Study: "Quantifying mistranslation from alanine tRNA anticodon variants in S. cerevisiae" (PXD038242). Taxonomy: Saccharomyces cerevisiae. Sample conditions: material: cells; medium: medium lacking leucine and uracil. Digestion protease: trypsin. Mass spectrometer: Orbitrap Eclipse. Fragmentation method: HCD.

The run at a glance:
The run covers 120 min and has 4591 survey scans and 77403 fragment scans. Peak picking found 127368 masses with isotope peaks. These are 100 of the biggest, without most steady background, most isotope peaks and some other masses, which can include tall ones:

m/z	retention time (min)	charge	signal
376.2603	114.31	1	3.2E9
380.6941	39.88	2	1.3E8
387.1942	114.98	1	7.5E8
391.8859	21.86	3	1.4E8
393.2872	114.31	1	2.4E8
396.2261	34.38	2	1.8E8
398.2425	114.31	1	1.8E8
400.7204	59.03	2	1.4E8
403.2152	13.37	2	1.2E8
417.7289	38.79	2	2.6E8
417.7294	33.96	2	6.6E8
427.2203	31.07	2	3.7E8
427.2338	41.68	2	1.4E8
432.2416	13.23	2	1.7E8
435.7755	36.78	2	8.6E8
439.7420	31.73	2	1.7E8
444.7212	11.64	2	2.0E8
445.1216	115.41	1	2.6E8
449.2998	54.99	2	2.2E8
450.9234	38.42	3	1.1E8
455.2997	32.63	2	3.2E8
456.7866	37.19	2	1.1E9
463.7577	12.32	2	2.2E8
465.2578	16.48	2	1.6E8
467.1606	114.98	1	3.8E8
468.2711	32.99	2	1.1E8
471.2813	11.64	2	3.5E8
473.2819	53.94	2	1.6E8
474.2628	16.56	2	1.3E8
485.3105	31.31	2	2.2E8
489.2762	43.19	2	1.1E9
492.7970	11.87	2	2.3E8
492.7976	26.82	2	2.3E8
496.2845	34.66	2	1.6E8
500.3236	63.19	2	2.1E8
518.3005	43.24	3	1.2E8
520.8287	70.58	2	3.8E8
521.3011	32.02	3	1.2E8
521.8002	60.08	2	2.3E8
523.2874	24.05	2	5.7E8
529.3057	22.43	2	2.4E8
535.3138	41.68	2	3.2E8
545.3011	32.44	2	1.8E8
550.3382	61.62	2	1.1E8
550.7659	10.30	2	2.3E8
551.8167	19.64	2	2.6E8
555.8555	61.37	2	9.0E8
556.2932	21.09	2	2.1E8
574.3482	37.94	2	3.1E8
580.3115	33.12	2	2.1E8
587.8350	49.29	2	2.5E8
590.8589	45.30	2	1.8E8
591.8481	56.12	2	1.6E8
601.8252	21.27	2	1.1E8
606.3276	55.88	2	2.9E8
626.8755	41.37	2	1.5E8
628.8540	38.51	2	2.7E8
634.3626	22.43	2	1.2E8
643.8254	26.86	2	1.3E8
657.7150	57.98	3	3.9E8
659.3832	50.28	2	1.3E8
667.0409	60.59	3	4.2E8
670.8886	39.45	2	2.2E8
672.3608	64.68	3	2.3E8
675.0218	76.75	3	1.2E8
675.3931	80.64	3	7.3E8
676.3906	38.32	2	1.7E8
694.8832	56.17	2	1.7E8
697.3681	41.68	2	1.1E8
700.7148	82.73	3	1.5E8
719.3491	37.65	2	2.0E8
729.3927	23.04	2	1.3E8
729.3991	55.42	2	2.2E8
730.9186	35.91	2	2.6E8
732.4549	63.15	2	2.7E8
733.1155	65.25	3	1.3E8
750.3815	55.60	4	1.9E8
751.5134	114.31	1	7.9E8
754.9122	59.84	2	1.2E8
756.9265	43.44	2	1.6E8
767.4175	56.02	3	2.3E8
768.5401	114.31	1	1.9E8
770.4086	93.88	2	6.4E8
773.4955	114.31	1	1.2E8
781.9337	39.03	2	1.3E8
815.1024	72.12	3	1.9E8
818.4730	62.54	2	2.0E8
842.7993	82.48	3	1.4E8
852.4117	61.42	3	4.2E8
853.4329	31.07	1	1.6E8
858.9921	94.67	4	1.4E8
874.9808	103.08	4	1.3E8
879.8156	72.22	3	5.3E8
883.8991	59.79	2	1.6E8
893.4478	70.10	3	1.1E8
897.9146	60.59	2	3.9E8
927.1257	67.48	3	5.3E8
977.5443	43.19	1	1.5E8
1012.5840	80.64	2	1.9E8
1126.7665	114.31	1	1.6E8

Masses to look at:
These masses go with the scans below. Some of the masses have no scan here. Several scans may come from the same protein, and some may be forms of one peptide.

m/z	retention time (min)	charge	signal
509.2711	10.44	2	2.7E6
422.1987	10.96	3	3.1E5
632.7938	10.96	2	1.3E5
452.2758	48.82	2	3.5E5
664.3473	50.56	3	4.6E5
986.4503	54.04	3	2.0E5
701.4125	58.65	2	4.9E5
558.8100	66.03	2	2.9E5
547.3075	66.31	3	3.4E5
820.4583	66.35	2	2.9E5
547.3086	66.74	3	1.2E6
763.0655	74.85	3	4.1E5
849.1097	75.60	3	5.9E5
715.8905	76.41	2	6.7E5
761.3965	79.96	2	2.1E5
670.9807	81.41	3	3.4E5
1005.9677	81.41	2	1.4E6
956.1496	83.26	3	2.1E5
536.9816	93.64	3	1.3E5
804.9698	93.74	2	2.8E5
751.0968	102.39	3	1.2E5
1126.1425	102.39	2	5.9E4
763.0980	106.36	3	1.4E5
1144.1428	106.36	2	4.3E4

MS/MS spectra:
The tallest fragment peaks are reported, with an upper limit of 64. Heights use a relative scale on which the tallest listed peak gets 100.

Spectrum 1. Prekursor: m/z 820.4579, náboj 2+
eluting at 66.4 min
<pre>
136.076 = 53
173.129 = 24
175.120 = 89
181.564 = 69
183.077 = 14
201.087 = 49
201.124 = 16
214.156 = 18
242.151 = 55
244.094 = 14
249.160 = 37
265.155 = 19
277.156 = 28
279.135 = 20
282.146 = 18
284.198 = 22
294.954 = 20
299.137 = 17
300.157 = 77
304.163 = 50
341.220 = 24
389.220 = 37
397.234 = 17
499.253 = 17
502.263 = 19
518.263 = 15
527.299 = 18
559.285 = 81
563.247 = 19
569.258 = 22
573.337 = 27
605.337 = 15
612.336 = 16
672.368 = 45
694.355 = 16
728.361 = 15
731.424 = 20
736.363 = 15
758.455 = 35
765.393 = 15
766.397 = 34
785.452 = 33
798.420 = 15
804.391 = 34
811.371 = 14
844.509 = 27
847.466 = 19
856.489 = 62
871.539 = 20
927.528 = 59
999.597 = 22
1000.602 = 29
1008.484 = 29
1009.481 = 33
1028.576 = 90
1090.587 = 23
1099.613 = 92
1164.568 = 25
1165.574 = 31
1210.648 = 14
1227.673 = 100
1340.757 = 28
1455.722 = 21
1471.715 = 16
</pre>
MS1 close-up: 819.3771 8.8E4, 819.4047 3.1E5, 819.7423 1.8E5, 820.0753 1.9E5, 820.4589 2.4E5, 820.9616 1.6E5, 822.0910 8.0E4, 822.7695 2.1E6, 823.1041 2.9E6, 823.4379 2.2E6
Ranked matches:
1. EAVIQATAAILGPETR, firm, 99%
Source protein: Uncharacterized protein YER152C (YER152C, P10356)
Fragment ions: 175.12 is y1 | 502.26 is y4 | 559.29 is y5 | 672.37 is y6 | 785.45 is y7 | 856.49 is y8 | 927.53 is y9 | 1028.58 is y10 | 1099.61 is y11 | 1227.67 is y12 | 1340.76 is y13 | 201.09 is b2 | 300.16 is b3 | 612.34 is b6 | 1210.65 is y12-NH3 | 605.34 is y12-H2O 2+ | 183.08 is b2-H2O | 282.15 is b3-H2O | 214.16 is IQ-CO internal | 242.15 is IQ internal | 284.20 is AVI internal | 341.22 is VIQ internal

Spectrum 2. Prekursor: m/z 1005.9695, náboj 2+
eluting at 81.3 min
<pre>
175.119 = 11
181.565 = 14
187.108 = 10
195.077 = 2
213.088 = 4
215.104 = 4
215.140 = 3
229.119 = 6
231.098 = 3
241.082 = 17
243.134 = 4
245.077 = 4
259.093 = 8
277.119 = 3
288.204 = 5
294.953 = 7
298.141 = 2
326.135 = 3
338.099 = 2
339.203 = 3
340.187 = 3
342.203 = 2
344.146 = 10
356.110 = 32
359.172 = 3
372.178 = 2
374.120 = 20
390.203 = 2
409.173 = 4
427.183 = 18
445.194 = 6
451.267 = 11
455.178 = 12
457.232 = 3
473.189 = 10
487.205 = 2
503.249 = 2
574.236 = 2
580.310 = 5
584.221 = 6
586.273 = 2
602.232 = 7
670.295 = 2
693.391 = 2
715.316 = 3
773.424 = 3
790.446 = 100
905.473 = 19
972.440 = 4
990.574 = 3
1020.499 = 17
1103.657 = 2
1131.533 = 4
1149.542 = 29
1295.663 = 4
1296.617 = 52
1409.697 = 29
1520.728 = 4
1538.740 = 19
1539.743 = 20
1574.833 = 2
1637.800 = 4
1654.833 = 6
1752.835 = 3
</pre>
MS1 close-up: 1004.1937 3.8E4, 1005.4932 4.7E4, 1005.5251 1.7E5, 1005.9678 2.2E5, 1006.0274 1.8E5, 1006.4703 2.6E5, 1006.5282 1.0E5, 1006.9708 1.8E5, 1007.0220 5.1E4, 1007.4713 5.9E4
Ranked matches:
1. EEDVELFEDDPIEYIR, firm, 99%
Source protein: Importin alpha re-exporter (CSE1, P33307)
Fragment ions: 175.12 is y1 | 288.20 is y2 | 451.27 is y3 | 580.31 is y4 | 693.39 is y5 | 790.45 is y6 | 905.47 is y7 | 1020.50 is y8 | 1149.54 is y9 | 1296.62 is y10 | 1409.70 is y11 | 1538.74 is y12 | 1637.80 is y13 | 1752.84 is y14 | 259.09 is b2 | 374.12 is b3 | 473.19 is b4 | 602.23 is b5 | 715.32 is b6 | 773.42 is y6-NH3 | 1131.53 is y9-H2O | 1520.73 is y12-H2O | 241.08 is b2-H2O | 356.11 is b3-H2O | 455.18 is b4-H2O | 584.22 is b5-H2O | 231.10 is a2 | 445.19 is a4 | 574.24 is a5 | 187.11 is DV-CO internal | 213.09 is DP internal | 215.10 is DV internal | 215.14 is EL-CO internal | 229.12 is VE internal | 243.13 is EL internal | 245.08 is ED internal | 277.12 is FE internal | 326.14 is EDV-H2O internal | 340.19 is PIE internal | 342.20 is VEL internal | 344.15 is EDV internal | 390.20 is ELF internal | 457.23 is DVEL internal | 503.25 is PIEY internal | 1539.74 is y12 isotope

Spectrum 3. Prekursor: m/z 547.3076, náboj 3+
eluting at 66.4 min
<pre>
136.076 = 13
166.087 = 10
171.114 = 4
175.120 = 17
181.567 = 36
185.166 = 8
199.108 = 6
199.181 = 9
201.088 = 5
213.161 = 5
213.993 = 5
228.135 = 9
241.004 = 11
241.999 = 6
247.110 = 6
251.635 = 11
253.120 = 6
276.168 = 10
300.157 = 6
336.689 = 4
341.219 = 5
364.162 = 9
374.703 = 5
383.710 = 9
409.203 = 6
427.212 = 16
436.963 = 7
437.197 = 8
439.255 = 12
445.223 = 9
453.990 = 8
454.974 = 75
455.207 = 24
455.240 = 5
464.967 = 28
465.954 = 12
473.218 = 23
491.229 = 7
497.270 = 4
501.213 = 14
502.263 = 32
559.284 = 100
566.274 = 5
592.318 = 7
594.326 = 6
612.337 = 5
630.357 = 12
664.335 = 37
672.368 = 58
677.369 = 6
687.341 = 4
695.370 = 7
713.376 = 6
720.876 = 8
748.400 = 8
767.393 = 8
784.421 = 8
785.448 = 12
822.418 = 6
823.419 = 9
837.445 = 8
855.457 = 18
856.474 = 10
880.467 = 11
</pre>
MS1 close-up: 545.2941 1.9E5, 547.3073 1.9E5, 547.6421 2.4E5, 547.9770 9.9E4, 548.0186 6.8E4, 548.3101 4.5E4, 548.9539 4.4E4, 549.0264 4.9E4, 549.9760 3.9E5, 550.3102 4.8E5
Same neutral mass as scan 1, in a different charge state and at about the same time. Shared peaks include scan 1's b2, b3, b6, y1, y4, y5, y6 and y7.
Ranked matches:
1. EAVIQATAAILGPETR, firm, 99%
Source protein: Uncharacterized protein YER152C (YER152C, P10356)
Fragment ions: 175.12 is y1 | 276.17 is y2 | 502.26 is y4 | 251.64 is y4 2+ | 559.28 is y5 | 672.37 is y6 | 336.69 is y6 2+ | 785.45 is y7 | 201.09 is b2 | 300.16 is b3 | 612.34 is b6 | 713.38 is b7 | 784.42 is b8 | 855.46 is b9 | 594.33 is b6-H2O | 695.37 is b7-H2O | 767.39 is b8-NH3 | 837.45 is b9-H2O | 341.22 is VIQ internal

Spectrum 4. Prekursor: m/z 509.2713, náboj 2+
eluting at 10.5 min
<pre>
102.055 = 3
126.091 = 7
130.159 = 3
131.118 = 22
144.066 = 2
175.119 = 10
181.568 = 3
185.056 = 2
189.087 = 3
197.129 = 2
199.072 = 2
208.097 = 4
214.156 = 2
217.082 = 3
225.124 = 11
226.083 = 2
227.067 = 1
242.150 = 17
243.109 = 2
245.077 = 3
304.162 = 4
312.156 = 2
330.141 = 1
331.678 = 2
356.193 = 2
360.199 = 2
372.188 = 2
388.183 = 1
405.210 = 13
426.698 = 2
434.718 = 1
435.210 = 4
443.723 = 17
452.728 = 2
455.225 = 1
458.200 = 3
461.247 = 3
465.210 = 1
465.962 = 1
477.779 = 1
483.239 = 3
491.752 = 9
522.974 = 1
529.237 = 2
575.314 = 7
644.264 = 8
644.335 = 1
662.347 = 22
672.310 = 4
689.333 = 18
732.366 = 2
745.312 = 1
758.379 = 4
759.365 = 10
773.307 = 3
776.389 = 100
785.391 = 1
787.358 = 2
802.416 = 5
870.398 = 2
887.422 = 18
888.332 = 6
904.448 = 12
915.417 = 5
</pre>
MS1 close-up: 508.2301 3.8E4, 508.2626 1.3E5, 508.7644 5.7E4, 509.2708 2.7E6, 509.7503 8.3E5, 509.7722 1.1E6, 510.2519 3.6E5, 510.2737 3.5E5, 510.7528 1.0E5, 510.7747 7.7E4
Ranked matches:
1. LQNSK(ac)TER, firm, 99%
Source protein: Importin alpha re-exporter (CSE1, P33307)
Fragment ions: 175.12 is y1 | 304.16 is y2 | 405.21 is y3 | 575.31 is y4 | 662.35 is y5 | 331.68 is y5 2+ | 776.39 is y6 | 904.45 is y7 | 452.73 is y7 2+ | 242.15 is b2 | 356.19 is b3 | 388.18 is y3-NH3 | 644.34 is y5-H2O | 758.38 is y6-H2O | 759.37 is y6-NH3 | 887.42 is y7-NH3 | 443.72 is y7-H2O 2+ | 225.12 is b2-NH3 | 214.16 is a2 | 243.11 is QN internal | 330.14 is QNS internal | 372.19 is NSK(ac) internal | 102.06 is imm(E) | 126.09 is imm(K(ac)-NH3)

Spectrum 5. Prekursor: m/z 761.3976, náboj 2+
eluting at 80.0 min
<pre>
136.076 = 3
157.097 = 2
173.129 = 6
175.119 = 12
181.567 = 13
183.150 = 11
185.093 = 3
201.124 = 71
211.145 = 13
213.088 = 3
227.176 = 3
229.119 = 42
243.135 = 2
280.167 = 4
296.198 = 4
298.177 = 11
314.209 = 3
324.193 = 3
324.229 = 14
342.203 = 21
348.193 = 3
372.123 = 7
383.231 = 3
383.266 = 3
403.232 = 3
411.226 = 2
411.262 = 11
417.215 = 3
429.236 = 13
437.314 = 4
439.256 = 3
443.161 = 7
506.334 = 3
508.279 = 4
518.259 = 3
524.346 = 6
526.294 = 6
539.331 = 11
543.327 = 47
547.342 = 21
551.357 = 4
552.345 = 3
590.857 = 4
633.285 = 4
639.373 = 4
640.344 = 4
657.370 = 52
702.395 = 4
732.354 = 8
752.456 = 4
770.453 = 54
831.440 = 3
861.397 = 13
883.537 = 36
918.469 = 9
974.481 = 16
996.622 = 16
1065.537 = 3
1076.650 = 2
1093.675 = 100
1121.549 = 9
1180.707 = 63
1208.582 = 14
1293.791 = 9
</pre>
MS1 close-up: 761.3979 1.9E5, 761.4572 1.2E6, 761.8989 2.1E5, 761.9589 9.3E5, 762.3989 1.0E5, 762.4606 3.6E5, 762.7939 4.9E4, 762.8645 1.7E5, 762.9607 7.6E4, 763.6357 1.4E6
Ranked matches:
1. LSISFLEVDDIDR, firm, 99%
Source protein: Uncharacterized protein YER152C (YER152C, P10356)
Fragment ions: 175.12 is y1 | 403.23 is y3 | 518.26 is y4 | 633.29 is y5 | 732.35 is y6 | 861.40 is y7 | 974.48 is y8 | 1121.55 is y9 | 1208.58 is y10 | 201.12 is b2 | 314.21 is b3 | 296.20 is b3-H2O | 383.23 is b4-H2O | 173.13 is a2 | 324.19 is LEV-H2O internal | 342.20 is LEV internal | 348.19 is ISF internal

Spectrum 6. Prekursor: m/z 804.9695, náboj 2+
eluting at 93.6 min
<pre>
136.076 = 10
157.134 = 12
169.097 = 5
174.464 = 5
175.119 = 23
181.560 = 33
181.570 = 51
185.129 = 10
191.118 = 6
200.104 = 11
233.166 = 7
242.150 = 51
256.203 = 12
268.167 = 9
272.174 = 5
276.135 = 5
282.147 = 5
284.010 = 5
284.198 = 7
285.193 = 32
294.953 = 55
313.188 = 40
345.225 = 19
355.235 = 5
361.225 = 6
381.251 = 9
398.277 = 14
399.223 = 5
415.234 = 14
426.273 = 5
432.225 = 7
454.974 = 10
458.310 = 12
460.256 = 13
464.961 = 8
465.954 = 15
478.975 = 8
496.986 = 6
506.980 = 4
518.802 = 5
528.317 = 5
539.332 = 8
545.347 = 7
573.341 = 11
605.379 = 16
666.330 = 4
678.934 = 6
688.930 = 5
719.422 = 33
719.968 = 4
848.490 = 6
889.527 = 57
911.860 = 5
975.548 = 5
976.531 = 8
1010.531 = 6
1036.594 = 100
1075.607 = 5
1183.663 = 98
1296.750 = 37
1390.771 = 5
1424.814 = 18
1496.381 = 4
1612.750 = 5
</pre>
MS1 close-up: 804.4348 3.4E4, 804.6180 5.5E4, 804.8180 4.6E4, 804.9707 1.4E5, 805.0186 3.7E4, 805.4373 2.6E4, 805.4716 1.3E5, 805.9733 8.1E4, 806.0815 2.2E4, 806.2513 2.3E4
Ranked matches:
1. LAGALFFK(ac)NFIK(ac)R, good, 90%
Source protein: Importin alpha re-exporter (CSE1, P33307)
Fragment ions: 175.12 is y1 | 345.23 is y2 | 458.31 is y3 | 605.38 is y4 | 719.42 is y5 | 889.53 is y6 | 1036.59 is y7 | 518.80 is y7 2+ | 1183.66 is y8 | 1296.75 is y9 | 1424.81 is y11 | 185.13 is b2 | 242.15 is b3 | 313.19 is b4 | 426.27 is b5 | 573.34 is b6 | 157.13 is a2 | 285.19 is a4 | 398.28 is a5 | 545.35 is a6 | 200.10 is AGA internal | 256.20 is IK(ac)-CO internal | 284.20 is IK(ac) internal | 432.23 is FK(ac)N internal

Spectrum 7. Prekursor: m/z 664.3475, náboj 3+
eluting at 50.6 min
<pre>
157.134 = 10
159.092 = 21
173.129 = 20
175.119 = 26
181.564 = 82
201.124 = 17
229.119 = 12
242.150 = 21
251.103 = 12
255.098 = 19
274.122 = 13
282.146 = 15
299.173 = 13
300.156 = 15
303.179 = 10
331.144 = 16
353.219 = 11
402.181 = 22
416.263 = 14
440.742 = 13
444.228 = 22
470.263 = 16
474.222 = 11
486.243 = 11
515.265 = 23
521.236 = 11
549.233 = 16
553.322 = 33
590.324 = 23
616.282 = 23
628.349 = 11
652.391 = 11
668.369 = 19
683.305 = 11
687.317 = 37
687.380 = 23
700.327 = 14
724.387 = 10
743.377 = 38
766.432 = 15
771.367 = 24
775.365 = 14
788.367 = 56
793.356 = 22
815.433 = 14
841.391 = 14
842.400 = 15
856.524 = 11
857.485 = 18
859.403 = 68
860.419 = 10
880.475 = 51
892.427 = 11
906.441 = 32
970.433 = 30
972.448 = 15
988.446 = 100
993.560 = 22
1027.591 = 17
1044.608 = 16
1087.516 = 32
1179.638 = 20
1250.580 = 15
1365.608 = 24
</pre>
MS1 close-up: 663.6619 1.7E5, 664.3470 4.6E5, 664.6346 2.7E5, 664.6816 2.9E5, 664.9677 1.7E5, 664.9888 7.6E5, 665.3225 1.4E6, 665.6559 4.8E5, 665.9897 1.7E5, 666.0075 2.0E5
Ranked matches:
1. AGNDK(ac)QGVWINNVHLQR, firm, 98%
Source protein: Target of rapamycin complex 1 subunit KOG1 (KOG1, P38873)
Fragment ions: 175.12 is y1 | 303.18 is y2 | 416.26 is y3 | 553.32 is y4 | 652.39 is y5 | 766.43 is y6 | 880.48 is y7 | 440.74 is y7 2+ | 993.56 is y8 | 1179.64 is y9 | 590.32 is y9 2+ | 668.37 is y11 2+ | 159.09 is imm(W)

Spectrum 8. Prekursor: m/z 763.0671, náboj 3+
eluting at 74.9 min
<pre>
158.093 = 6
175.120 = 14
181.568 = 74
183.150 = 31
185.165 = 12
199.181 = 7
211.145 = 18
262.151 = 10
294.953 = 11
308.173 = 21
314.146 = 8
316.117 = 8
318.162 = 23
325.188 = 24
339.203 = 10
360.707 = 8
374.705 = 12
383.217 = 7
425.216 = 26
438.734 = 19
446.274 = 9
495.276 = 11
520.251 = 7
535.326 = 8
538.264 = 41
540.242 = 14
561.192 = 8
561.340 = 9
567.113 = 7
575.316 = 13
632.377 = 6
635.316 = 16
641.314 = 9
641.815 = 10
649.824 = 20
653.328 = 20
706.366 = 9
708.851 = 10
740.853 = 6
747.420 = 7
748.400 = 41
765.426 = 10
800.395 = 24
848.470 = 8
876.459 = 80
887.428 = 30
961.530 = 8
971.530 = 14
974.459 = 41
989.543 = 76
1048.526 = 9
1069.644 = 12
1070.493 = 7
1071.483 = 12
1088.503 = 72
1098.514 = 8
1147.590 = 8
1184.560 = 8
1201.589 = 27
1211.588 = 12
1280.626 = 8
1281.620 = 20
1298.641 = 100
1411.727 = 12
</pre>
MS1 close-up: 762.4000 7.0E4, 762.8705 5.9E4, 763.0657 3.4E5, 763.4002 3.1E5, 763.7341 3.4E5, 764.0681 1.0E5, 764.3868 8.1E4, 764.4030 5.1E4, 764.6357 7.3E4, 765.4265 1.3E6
Ranked matches:
1. K(ac)HTEPLQLPLNSSFLDYSR, good, 90%
Source protein: Target of rapamycin complex 1 subunit KOG1 (KOG1, P38873)
Fragment ions: 175.12 is y1 | 262.15 is y2 | 425.22 is y3 | 540.24 is y4 | 653.33 is y5 | 800.40 is y6 | 887.43 is y7 | 974.46 is y8 | 1088.50 is y9 | 1201.59 is y10 | 1298.64 is y11 | 649.82 is y11 2+ | 1411.73 is y12 | 706.37 is y12 2+ | 308.17 is b2 | 538.26 is b4 | 635.32 is b5 | 318.16 is b5 2+ | 748.40 is b6 | 374.71 is b6 2+ | 876.46 is b7 | 438.73 is b7 2+ | 989.54 is b8 | 495.28 is b8 2+ | 158.09 is y1-NH3 | 1070.49 is y9-H2O | 1071.48 is y9-NH3 | 1184.56 is y10-NH3 | 1280.63 is y11-H2O | 1281.62 is y11-NH3 | 641.31 is y11-NH3 2+ | 520.25 is b4-H2O | 971.53 is b8-H2O | 1048.53 is b18-NH3 2+ | 848.47 is a7 | 183.15 is PL-CO internal | 211.15 is PL internal | 325.19 is PLN internal | 339.20 is PLQ internal | 641.82 is y11-NH3 2+ isotope

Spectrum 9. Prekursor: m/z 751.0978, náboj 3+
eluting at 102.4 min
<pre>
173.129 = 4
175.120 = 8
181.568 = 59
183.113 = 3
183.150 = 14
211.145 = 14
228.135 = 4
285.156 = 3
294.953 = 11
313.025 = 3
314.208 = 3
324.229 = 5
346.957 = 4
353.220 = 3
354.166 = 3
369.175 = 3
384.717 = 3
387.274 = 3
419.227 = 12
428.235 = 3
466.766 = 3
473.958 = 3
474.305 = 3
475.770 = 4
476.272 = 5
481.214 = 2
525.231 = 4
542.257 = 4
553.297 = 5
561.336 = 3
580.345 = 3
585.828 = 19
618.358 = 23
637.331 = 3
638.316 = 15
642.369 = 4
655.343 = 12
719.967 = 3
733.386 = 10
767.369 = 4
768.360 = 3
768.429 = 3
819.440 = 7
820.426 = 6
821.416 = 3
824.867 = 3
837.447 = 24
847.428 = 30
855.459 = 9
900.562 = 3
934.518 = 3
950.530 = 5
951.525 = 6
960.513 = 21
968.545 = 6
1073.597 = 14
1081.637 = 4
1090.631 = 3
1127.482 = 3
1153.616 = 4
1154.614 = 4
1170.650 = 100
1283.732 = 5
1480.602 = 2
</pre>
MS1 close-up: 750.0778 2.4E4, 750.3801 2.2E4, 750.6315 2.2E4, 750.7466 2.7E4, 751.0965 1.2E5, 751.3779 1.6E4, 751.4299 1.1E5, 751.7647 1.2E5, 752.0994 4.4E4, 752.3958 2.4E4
Ranked matches:
1. QEIGNLISILPLINDGSSLVR, firm, 99%
Source protein: Target of rapamycin complex 1 subunit KOG1 (KOG1, P38873)
Fragment ions: 175.12 is y1 | 387.27 is y3 | 474.31 is y4 | 561.34 is y5 | 618.36 is y6 | 733.39 is y7 | 847.43 is y8 | 960.51 is y9 | 1073.60 is y10 | 1170.65 is y11 | 585.83 is y11 2+ | 1283.73 is y12 | 642.37 is y12 2+ | 542.26 is b5 | 655.34 is b6 | 768.43 is b7 | 855.46 is b8 | 968.55 is b9 | 1081.64 is b10 | 1153.62 is y11-NH3 | 354.17 is b3-NH3 | 525.23 is b5-NH3 | 637.33 is b6-H2O | 638.32 is b6-NH3 | 837.45 is b8-H2O | 950.53 is b9-H2O | 951.53 is b9-NH3 | 183.15 is LP-CO internal | 211.15 is LP internal | 228.14 is NL internal | 285.16 is IGN internal | 314.21 is LIS internal | 324.23 is ILP internal | 553.30 is PLIND internal | 1154.61 is y11-NH3 isotope

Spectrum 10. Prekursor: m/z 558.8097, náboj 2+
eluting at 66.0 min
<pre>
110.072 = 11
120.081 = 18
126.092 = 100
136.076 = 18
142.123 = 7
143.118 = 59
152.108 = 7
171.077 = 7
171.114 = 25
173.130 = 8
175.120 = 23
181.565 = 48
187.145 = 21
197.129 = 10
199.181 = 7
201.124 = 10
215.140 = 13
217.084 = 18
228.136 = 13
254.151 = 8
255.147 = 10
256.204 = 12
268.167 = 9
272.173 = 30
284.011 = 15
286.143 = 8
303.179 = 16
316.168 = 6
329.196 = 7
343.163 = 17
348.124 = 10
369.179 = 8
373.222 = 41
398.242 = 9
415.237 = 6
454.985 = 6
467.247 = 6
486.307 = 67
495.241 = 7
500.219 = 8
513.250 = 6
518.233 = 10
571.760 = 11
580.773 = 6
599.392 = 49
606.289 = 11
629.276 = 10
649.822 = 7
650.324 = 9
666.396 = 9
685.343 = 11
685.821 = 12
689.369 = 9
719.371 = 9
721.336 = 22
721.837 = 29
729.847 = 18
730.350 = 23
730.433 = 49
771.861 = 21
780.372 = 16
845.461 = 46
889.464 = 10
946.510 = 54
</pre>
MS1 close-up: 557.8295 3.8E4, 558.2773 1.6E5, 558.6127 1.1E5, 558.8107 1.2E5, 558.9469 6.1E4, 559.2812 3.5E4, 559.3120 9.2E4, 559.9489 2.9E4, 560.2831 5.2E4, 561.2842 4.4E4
Ranked matches:
1. GLTDMLLTPR, firm, 99%
Source protein: Target of rapamycin complex 1 subunit KOG1 (KOG1, P38873)
Fragment ions: 175.12 is y1 | 272.17 is y2 | 373.22 is y3 | 486.31 is y4 | 599.39 is y5 | 730.43 is y6 | 845.46 is y7 | 946.51 is y8 | 171.11 is b2 | 518.23 is b5 | 255.15 is y2-NH3 | 254.15 is b3-H2O | 369.18 is b4-H2O | 500.22 is b5-H2O | 143.12 is a2 | 187.15 is LT-CO internal | 197.13 is LT-H2O internal | 215.14 is LT internal | 217.08 is TD internal | 348.12 is TDM internal

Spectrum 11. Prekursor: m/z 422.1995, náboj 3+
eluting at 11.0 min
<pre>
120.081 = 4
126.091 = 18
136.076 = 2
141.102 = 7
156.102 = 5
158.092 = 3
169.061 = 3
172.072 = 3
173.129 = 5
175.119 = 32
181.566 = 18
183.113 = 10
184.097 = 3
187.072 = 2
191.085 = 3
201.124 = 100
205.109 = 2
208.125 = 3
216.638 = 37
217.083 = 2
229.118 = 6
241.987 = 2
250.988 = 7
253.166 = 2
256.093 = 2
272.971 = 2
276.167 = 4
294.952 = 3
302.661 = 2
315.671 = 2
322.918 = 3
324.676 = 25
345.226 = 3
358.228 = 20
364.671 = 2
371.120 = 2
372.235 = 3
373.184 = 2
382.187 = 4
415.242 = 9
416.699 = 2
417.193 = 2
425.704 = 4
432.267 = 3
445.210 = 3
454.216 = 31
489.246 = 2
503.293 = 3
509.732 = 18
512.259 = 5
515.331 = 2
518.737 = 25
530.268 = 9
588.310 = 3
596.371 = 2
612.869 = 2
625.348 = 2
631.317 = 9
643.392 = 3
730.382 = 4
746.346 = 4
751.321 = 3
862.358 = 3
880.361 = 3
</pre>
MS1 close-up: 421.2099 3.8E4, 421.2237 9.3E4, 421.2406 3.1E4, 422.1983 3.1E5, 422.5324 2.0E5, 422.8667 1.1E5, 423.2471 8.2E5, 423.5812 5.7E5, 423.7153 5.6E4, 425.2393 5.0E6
Ranked matches:
1. DLEGSDTDTRR, firm, 99%
Source protein: Importin alpha re-exporter (CSE1, P33307)
Fragment ions: 175.12 is y1 | 432.27 is y3 | 216.64 is y3 2+ | 324.68 is y5 2+ | 382.19 is y6 2+ | 425.70 is y7 2+ | 454.22 is y8 2+ | 518.74 is y9 2+ | 229.12 is b2 | 158.09 is y1-NH3 | 415.24 is y3-NH3 | 208.13 is y3-NH3 2+ | 530.27 is y4-NH3 | 631.32 is y5-NH3 | 315.67 is y5-H2O 2+ | 746.35 is y6-NH3 | 373.18 is y6-H2O 2+ | 416.70 is y7-H2O 2+ | 417.19 is y7-NH3 2+ | 445.21 is y8-H2O 2+ | 509.73 is y9-H2O 2+ | 201.12 is a2 | 169.06 is EG-H2O internal | 187.07 is EG internal | 217.08 is DT internal

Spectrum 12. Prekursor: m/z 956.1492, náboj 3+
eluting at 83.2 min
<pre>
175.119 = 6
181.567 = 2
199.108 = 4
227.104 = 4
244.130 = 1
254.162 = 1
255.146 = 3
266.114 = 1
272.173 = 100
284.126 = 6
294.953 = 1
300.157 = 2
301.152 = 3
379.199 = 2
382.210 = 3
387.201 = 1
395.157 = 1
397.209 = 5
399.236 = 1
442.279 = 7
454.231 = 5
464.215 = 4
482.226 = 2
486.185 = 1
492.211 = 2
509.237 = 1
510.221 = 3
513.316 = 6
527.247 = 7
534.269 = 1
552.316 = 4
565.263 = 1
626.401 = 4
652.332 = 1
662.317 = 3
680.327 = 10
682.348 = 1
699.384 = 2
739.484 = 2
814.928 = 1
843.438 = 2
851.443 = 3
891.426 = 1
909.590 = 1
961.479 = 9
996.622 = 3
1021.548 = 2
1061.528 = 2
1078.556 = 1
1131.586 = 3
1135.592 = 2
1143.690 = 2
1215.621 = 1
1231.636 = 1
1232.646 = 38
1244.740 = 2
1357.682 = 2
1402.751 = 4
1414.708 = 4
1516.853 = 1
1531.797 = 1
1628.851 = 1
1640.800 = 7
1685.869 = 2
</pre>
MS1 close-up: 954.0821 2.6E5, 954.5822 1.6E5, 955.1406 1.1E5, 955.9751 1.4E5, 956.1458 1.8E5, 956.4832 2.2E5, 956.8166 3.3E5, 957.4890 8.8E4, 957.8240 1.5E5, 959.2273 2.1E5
Ranked matches:
1. STAPSGEDSFGNTVSNATFSK(ac)LIAPGLR, good, 90%
Source protein: Uncharacterized protein YER152C (YER152C, P10356)
Fragment ions: 175.12 is y1 | 442.28 is y4 | 513.32 is y5 | 626.40 is y6 | 739.48 is y7 | 909.59 is y8 | 996.62 is y9 | 1143.69 is y10 | 1244.74 is y11 | 1516.85 is y14

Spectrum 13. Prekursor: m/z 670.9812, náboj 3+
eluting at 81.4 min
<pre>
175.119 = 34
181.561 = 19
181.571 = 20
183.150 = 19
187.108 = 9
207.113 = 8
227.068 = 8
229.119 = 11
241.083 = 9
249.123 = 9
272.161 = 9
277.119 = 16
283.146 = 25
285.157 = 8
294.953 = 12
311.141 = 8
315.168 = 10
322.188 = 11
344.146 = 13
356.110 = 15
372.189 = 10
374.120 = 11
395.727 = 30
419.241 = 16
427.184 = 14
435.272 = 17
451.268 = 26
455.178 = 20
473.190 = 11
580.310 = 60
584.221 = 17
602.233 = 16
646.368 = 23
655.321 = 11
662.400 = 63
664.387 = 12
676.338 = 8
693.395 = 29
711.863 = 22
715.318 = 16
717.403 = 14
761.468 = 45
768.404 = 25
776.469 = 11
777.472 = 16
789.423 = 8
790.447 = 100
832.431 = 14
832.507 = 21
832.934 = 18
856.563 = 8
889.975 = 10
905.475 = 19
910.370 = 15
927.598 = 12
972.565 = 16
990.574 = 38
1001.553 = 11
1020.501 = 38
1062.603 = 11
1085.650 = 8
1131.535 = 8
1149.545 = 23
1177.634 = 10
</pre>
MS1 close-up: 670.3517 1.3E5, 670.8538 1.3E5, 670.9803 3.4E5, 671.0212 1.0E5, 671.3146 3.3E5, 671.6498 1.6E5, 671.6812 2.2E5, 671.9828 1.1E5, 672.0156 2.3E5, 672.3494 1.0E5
The same neutral mass as scan 2, at another charge and at about the same time. Recurring here: scan 2's y1, y3, y4, y5, y6, y7, y8 and y9.
Ranked matches:
1. EEDVELFEDDPIEYIR, firm, 99%
Source protein: Importin alpha re-exporter (CSE1, P33307)
Fragment ions: 175.12 is y1 | 451.27 is y3 | 580.31 is y4 | 693.40 is y5 | 790.45 is y6 | 395.73 is y6 2+ | 905.48 is y7 | 1020.50 is y8 | 1149.55 is y9 | 374.12 is b3 | 473.19 is b4 | 602.23 is b5 | 715.32 is b6 | 1131.54 is y9-H2O | 241.08 is b2-H2O | 356.11 is b3-H2O | 455.18 is b4-H2O | 584.22 is b5-H2O | 344.15 is EDV internal

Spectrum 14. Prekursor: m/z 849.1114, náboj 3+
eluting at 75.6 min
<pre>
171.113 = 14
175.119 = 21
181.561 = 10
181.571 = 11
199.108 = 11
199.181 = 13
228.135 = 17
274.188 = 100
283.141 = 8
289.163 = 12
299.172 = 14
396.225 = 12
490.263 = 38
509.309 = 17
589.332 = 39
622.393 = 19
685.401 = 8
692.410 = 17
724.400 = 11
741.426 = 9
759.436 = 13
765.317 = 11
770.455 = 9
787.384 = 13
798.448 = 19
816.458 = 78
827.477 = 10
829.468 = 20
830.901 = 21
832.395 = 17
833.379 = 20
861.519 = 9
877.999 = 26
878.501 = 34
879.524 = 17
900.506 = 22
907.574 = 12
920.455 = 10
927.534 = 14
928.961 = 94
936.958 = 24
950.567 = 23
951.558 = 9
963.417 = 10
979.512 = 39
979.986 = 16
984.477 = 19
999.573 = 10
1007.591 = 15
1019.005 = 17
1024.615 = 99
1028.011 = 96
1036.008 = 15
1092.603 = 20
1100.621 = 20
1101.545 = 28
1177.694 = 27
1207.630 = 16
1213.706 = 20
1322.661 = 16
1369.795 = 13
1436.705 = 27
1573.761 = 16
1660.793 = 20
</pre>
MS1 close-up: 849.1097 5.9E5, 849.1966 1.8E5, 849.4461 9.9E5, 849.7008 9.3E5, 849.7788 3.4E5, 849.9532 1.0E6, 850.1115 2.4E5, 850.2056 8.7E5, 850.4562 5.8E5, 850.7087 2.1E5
Ranked matches:
1. LSNDDM(ox)VTNK(ac)GVLTVAHSIFK(ac)R, good, 90%
Source protein: Importin alpha re-exporter (CSE1, P33307)
Fragment ions: 175.12 is y1 | 692.41 is y5 | 829.47 is y6 | 900.51 is y7 | 999.57 is y8 | 1100.62 is y9 | 1213.71 is y10 | 1369.80 is y12 | 685.40 is y12 2+ | 770.46 is y13 2+ | 827.48 is y14 2+ | 878.00 is y15 2+ | 927.53 is y16 2+ | 1019.01 is b19-NH3 2+ | 878.50 is y15 2+ isotope

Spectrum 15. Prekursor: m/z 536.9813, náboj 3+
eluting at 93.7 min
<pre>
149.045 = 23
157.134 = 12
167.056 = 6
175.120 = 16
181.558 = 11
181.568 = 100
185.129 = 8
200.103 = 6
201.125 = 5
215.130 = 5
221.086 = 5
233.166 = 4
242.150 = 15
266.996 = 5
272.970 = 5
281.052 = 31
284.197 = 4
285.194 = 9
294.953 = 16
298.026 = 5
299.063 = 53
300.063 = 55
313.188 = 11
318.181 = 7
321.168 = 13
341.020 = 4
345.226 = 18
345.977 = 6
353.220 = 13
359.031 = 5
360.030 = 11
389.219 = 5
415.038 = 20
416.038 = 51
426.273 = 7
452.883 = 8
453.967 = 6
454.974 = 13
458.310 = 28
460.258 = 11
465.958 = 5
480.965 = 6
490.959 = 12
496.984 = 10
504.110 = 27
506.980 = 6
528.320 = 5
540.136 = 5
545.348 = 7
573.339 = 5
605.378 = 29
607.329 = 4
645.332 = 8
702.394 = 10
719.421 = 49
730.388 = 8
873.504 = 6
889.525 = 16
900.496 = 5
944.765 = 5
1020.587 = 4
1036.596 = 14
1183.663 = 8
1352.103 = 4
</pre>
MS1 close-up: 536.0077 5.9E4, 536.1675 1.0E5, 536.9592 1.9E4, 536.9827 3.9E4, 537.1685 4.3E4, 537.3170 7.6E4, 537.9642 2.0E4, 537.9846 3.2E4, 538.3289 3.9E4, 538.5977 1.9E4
The same neutral mass as scan 6, in a different charge state and at about the same time. The peaks in common include scan 6's y1, y2, y3, y4, y5, y6, y7 and y8.
Ranked matches:
1. LAGALFFK(ac)NFIK(ac)R, good, 90%
Source protein: Importin alpha re-exporter (CSE1, P33307)
Fragment ions: 175.12 is y1 | 345.23 is y2 | 458.31 is y3 | 605.38 is y4 | 719.42 is y5 | 889.53 is y6 | 1036.60 is y7 | 1183.66 is y8 | 185.13 is b2 | 242.15 is b3 | 313.19 is b4 | 426.27 is b5 | 573.34 is b6 | 702.39 is b7-H2O | 157.13 is a2 | 285.19 is a4 | 545.35 is a6 | 200.10 is AGA internal | 389.22 is GALF internal

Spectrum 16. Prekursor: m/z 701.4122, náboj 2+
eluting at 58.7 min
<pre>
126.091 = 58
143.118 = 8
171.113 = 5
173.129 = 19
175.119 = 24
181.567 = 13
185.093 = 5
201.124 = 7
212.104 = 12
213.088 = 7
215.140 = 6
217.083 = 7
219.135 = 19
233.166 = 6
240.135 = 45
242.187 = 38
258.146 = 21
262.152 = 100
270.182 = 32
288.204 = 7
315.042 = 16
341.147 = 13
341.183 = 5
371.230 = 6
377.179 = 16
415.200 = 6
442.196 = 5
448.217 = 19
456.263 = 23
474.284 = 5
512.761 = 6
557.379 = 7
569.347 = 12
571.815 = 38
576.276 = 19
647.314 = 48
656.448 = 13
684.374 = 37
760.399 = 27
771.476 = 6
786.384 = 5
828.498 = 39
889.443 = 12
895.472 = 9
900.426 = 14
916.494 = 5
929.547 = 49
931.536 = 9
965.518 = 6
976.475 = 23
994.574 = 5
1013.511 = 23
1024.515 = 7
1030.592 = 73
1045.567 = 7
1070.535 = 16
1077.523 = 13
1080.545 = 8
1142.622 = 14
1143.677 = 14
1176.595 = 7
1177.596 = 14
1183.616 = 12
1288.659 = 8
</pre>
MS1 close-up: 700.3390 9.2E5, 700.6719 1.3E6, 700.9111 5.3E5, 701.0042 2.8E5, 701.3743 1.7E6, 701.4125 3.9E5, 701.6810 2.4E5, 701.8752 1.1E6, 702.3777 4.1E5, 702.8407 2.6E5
Ranked matches:
1. GSLLTTGDVK(ac)VIR as its M+1 isotope, firm, 99%
Source protein: Target of rapamycin complex 1 subunit KOG1 (KOG1, P38873)
Fragment ions: 175.12 is y1 | 288.20 is y2 | 557.38 is y4 | 656.45 is y5 | 771.48 is y6 | 828.50 is y7 | 929.55 is y8 | 1030.59 is y9 | 1143.68 is y10 | 258.15 is b3 | 371.23 is b4 | 240.14 is b3-H2O | 126.09 is imm(K(ac)-NH3) | 143.12 is imm(K(ac))

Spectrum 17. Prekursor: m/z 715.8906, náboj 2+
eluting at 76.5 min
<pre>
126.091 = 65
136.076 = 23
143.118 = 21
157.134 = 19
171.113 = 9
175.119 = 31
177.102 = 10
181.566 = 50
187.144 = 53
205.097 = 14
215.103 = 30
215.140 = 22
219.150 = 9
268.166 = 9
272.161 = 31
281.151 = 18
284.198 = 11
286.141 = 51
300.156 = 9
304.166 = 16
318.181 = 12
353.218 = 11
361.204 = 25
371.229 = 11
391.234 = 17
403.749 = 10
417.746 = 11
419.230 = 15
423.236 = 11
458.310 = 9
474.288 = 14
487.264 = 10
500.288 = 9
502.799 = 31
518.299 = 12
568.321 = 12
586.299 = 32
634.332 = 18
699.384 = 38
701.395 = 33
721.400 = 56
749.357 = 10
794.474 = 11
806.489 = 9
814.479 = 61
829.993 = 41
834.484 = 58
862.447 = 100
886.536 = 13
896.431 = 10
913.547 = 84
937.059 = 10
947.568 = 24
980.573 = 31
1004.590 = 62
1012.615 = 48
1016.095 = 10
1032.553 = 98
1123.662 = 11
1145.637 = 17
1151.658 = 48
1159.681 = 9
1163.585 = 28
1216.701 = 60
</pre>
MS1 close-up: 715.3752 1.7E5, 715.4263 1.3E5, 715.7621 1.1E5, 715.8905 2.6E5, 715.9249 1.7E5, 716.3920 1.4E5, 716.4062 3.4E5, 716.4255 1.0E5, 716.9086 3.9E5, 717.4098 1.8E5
Ranked matches:
1. VDAIK(ac)YIYTFR, firm, 99%
Source protein: Importin alpha re-exporter (CSE1, P33307)
Fragment ions: 175.12 is y1 | 423.24 is y3 | 586.30 is y4 | 699.38 is y5 | 862.45 is y6 | 1032.55 is y7 | 1145.64 is y8 | 215.10 is b2 | 286.14 is b3 | 300.16 is DAI internal | 518.30 is AIK(ac)Y internal | 126.09 is imm(K(ac)-NH3) | 136.08 is imm(Y) | 143.12 is imm(K(ac))

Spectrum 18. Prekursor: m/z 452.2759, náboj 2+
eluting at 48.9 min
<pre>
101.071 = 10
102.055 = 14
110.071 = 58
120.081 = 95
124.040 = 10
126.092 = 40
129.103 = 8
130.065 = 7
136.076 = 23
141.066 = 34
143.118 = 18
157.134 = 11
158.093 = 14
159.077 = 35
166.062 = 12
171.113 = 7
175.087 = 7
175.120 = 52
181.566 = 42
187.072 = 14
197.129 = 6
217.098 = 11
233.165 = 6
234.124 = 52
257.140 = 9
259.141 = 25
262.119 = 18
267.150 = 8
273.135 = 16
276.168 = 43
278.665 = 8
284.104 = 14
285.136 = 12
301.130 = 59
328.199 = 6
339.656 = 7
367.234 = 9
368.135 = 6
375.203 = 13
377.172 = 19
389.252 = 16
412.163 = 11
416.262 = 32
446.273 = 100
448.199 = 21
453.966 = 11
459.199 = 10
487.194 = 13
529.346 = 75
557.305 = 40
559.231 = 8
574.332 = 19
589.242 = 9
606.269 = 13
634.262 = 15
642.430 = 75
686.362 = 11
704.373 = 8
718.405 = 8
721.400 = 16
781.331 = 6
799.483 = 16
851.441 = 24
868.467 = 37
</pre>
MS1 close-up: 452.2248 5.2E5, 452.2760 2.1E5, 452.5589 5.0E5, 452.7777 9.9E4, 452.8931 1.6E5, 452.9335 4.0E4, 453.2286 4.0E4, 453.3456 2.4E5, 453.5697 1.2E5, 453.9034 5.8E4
Ranked matches:
1. NFLLAK(ac)R, firm, 98%
Source protein: Target of rapamycin complex 1 subunit KOG1 (KOG1, P38873)
Fragment ions: 175.12 is y1 | 416.26 is y3 | 529.35 is y4 | 642.43 is y5 | 262.12 is b2 | 375.20 is b3 | 158.09 is y1-NH3 | 328.20 is y2-NH3 | 234.12 is a2 | 120.08 is imm(F) | 126.09 is imm(K(ac)-NH3) | 143.12 is imm(K(ac))

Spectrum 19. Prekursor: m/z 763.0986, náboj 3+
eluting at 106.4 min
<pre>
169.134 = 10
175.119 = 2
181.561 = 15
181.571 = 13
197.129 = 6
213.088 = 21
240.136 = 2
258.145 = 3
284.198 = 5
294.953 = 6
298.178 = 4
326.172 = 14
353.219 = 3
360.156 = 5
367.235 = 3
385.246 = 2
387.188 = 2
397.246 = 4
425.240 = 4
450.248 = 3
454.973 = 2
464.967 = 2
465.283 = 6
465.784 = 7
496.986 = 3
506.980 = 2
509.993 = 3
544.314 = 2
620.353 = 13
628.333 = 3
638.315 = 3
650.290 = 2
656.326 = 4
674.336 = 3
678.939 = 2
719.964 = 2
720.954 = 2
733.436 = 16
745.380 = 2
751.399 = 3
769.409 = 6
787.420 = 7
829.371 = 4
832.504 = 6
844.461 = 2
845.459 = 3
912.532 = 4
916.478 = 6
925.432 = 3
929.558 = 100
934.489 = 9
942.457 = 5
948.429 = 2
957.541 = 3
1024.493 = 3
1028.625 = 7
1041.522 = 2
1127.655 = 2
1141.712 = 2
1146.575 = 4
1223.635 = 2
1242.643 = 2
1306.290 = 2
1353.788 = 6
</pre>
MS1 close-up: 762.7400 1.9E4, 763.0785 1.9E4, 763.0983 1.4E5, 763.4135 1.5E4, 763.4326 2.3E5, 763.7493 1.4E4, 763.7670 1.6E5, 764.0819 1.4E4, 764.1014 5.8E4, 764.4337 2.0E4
Ranked matches:
1. IK(ac)TDSSIFPDLVPVLGIFQR, good, 95%
Source protein: Importin alpha re-exporter (CSE1, P33307)
Fragment ions: 175.12 is y1 | 450.25 is y3 | 620.35 is y5 | 733.44 is y6 | 832.50 is y7 | 929.56 is y8 | 465.28 is y8 2+ | 1028.63 is y9 | 1141.71 is y10 | 1353.79 is y12 | 284.20 is b2 | 385.25 is b3 | 674.34 is b6 | 787.42 is b7 | 934.49 is b8 | 1146.58 is b10 | 912.53 is y8-NH3 | 367.24 is b3-H2O | 656.33 is b6-H2O | 769.41 is b7-H2O | 916.48 is b8-H2O | 169.13 is VP-CO internal | 197.13 is VP internal | 213.09 is PD internal | 326.17 is PDL internal | 360.16 is FPD internal | 387.19 is K(ac)TD internal | 425.24 is PDLV internal | 465.78 is y8 2+ isotope

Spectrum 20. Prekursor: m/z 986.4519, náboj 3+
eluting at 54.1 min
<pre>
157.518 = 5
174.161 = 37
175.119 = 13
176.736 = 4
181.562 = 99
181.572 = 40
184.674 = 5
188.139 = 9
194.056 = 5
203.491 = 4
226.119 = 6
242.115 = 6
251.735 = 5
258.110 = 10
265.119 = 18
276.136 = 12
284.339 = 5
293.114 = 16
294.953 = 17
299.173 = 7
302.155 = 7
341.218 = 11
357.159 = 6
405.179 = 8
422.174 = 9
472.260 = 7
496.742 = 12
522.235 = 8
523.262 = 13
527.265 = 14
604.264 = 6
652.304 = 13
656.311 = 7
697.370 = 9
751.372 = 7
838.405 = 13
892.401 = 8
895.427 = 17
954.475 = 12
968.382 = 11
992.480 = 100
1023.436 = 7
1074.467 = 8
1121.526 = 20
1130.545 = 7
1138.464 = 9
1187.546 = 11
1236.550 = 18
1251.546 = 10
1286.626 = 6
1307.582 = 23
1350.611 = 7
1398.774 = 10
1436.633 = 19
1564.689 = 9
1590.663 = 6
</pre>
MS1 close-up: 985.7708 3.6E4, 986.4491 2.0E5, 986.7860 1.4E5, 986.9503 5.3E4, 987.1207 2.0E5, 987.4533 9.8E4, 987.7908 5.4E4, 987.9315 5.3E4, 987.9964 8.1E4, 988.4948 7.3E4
Ranked matches:
1. EYFQEPQMK(ac)K(ac)QEADEPGSVEYNAR, good, 85%
Source protein: Target of rapamycin complex 1 subunit KOG1 (KOG1, P38873)
Fragment ions: 175.12 is y1 | 523.26 is y4 | 652.30 is y5 | 751.37 is y6 | 838.41 is y7 | 895.43 is y8 | 992.48 is y9 | 496.74 is y9 2+ | 1121.53 is y10 | 1236.55 is y11 | 1307.58 is y12 | 1436.63 is y13 | 1564.69 is y14 | 293.11 is b2 | 422.17 is b3-H2O | 1023.44 is b16-NH3 2+ | 265.12 is a2 | 226.12 is PQ internal | 242.12 is PGS internal | 258.11 is QE internal | 276.14 is FQ internal | 299.17 is K(ac)Q internal | 302.16 is MK(ac) internal | 341.22 is K(ac)K(ac) internal | 357.16 is PQM internal | 405.18 is FQE internal | 472.26 is MK(ac)K(ac) internal | 527.27 is PQMK(ac) internal | 697.37 is PQMK(ac)K(ac) internal

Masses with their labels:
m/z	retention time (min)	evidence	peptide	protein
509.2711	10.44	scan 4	LQNSK(ac)TER	CSE1
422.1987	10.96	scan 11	DLEGSDTDTRR	CSE1
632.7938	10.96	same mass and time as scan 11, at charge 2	DLEGSDTDTRR	CSE1
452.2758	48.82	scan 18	NFLLAK(ac)R	KOG1
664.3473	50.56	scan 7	AGNDK(ac)QGVWINNVHLQR	KOG1
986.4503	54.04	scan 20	EYFQEPQMK(ac)K(ac)QEADEPGSVEYNAR	KOG1
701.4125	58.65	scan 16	GSLLTTGDVK(ac)VIR as its M+1 isotope	KOG1
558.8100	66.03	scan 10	GLTDMLLTPR	KOG1
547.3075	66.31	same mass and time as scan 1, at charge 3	EAVIQATAAILGPETR	YER152C
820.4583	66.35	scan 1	EAVIQATAAILGPETR	YER152C
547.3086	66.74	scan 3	EAVIQATAAILGPETR	YER152C
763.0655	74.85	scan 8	K(ac)HTEPLQLPLNSSFLDYSR	KOG1
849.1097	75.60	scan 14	LSNDDM(ox)VTNK(ac)GVLTVAHSIFK(ac)R	CSE1
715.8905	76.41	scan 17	VDAIK(ac)YIYTFR	CSE1
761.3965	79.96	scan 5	LSISFLEVDDIDR	YER152C
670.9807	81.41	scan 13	EEDVELFEDDPIEYIR	CSE1
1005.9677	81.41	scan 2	EEDVELFEDDPIEYIR	CSE1
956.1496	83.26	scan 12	STAPSGEDSFGNTVSNATFSK(ac)LIAPGLR	YER152C
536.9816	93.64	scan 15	LAGALFFK(ac)NFIK(ac)R	CSE1
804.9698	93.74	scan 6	LAGALFFK(ac)NFIK(ac)R	CSE1
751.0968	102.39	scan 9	QEIGNLISILPLINDGSSLVR	KOG1
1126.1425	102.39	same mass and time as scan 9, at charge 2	QEIGNLISILPLINDGSSLVR	KOG1
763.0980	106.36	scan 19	IK(ac)TDSSIFPDLVPVLGIFQR	CSE1
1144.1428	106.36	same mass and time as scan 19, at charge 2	IK(ac)TDSSIFPDLVPVLGIFQR	CSE1

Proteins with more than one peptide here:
- Scans 1, 3, 5 and 12: 3 peptides of Uncharacterized protein YER152C (YER152C, P10356). These scans cover residues 21-36, 252-279 and 411-423 of its 443 residues.
- Scans 2, 4, 6, 11, 13, 14, 15, 17 and 19: 7 peptides of Importin alpha re-exporter (CSE1, P33307). These scans cover residues 55-67, 132-153, 351-366, 368-378, 476-486, 709-728 and 770-777 of its 960 residues.
- Scans 7, 8, 9, 10, 16, 18 and 20: 7 peptides of Target of rapamycin complex 1 subunit KOG1 (KOG1, P38873). These scans cover residues 391-397, 889-909, 1131-1173, 1300-1309, 1322-1334 and 1396-1412 of its 1557 residues.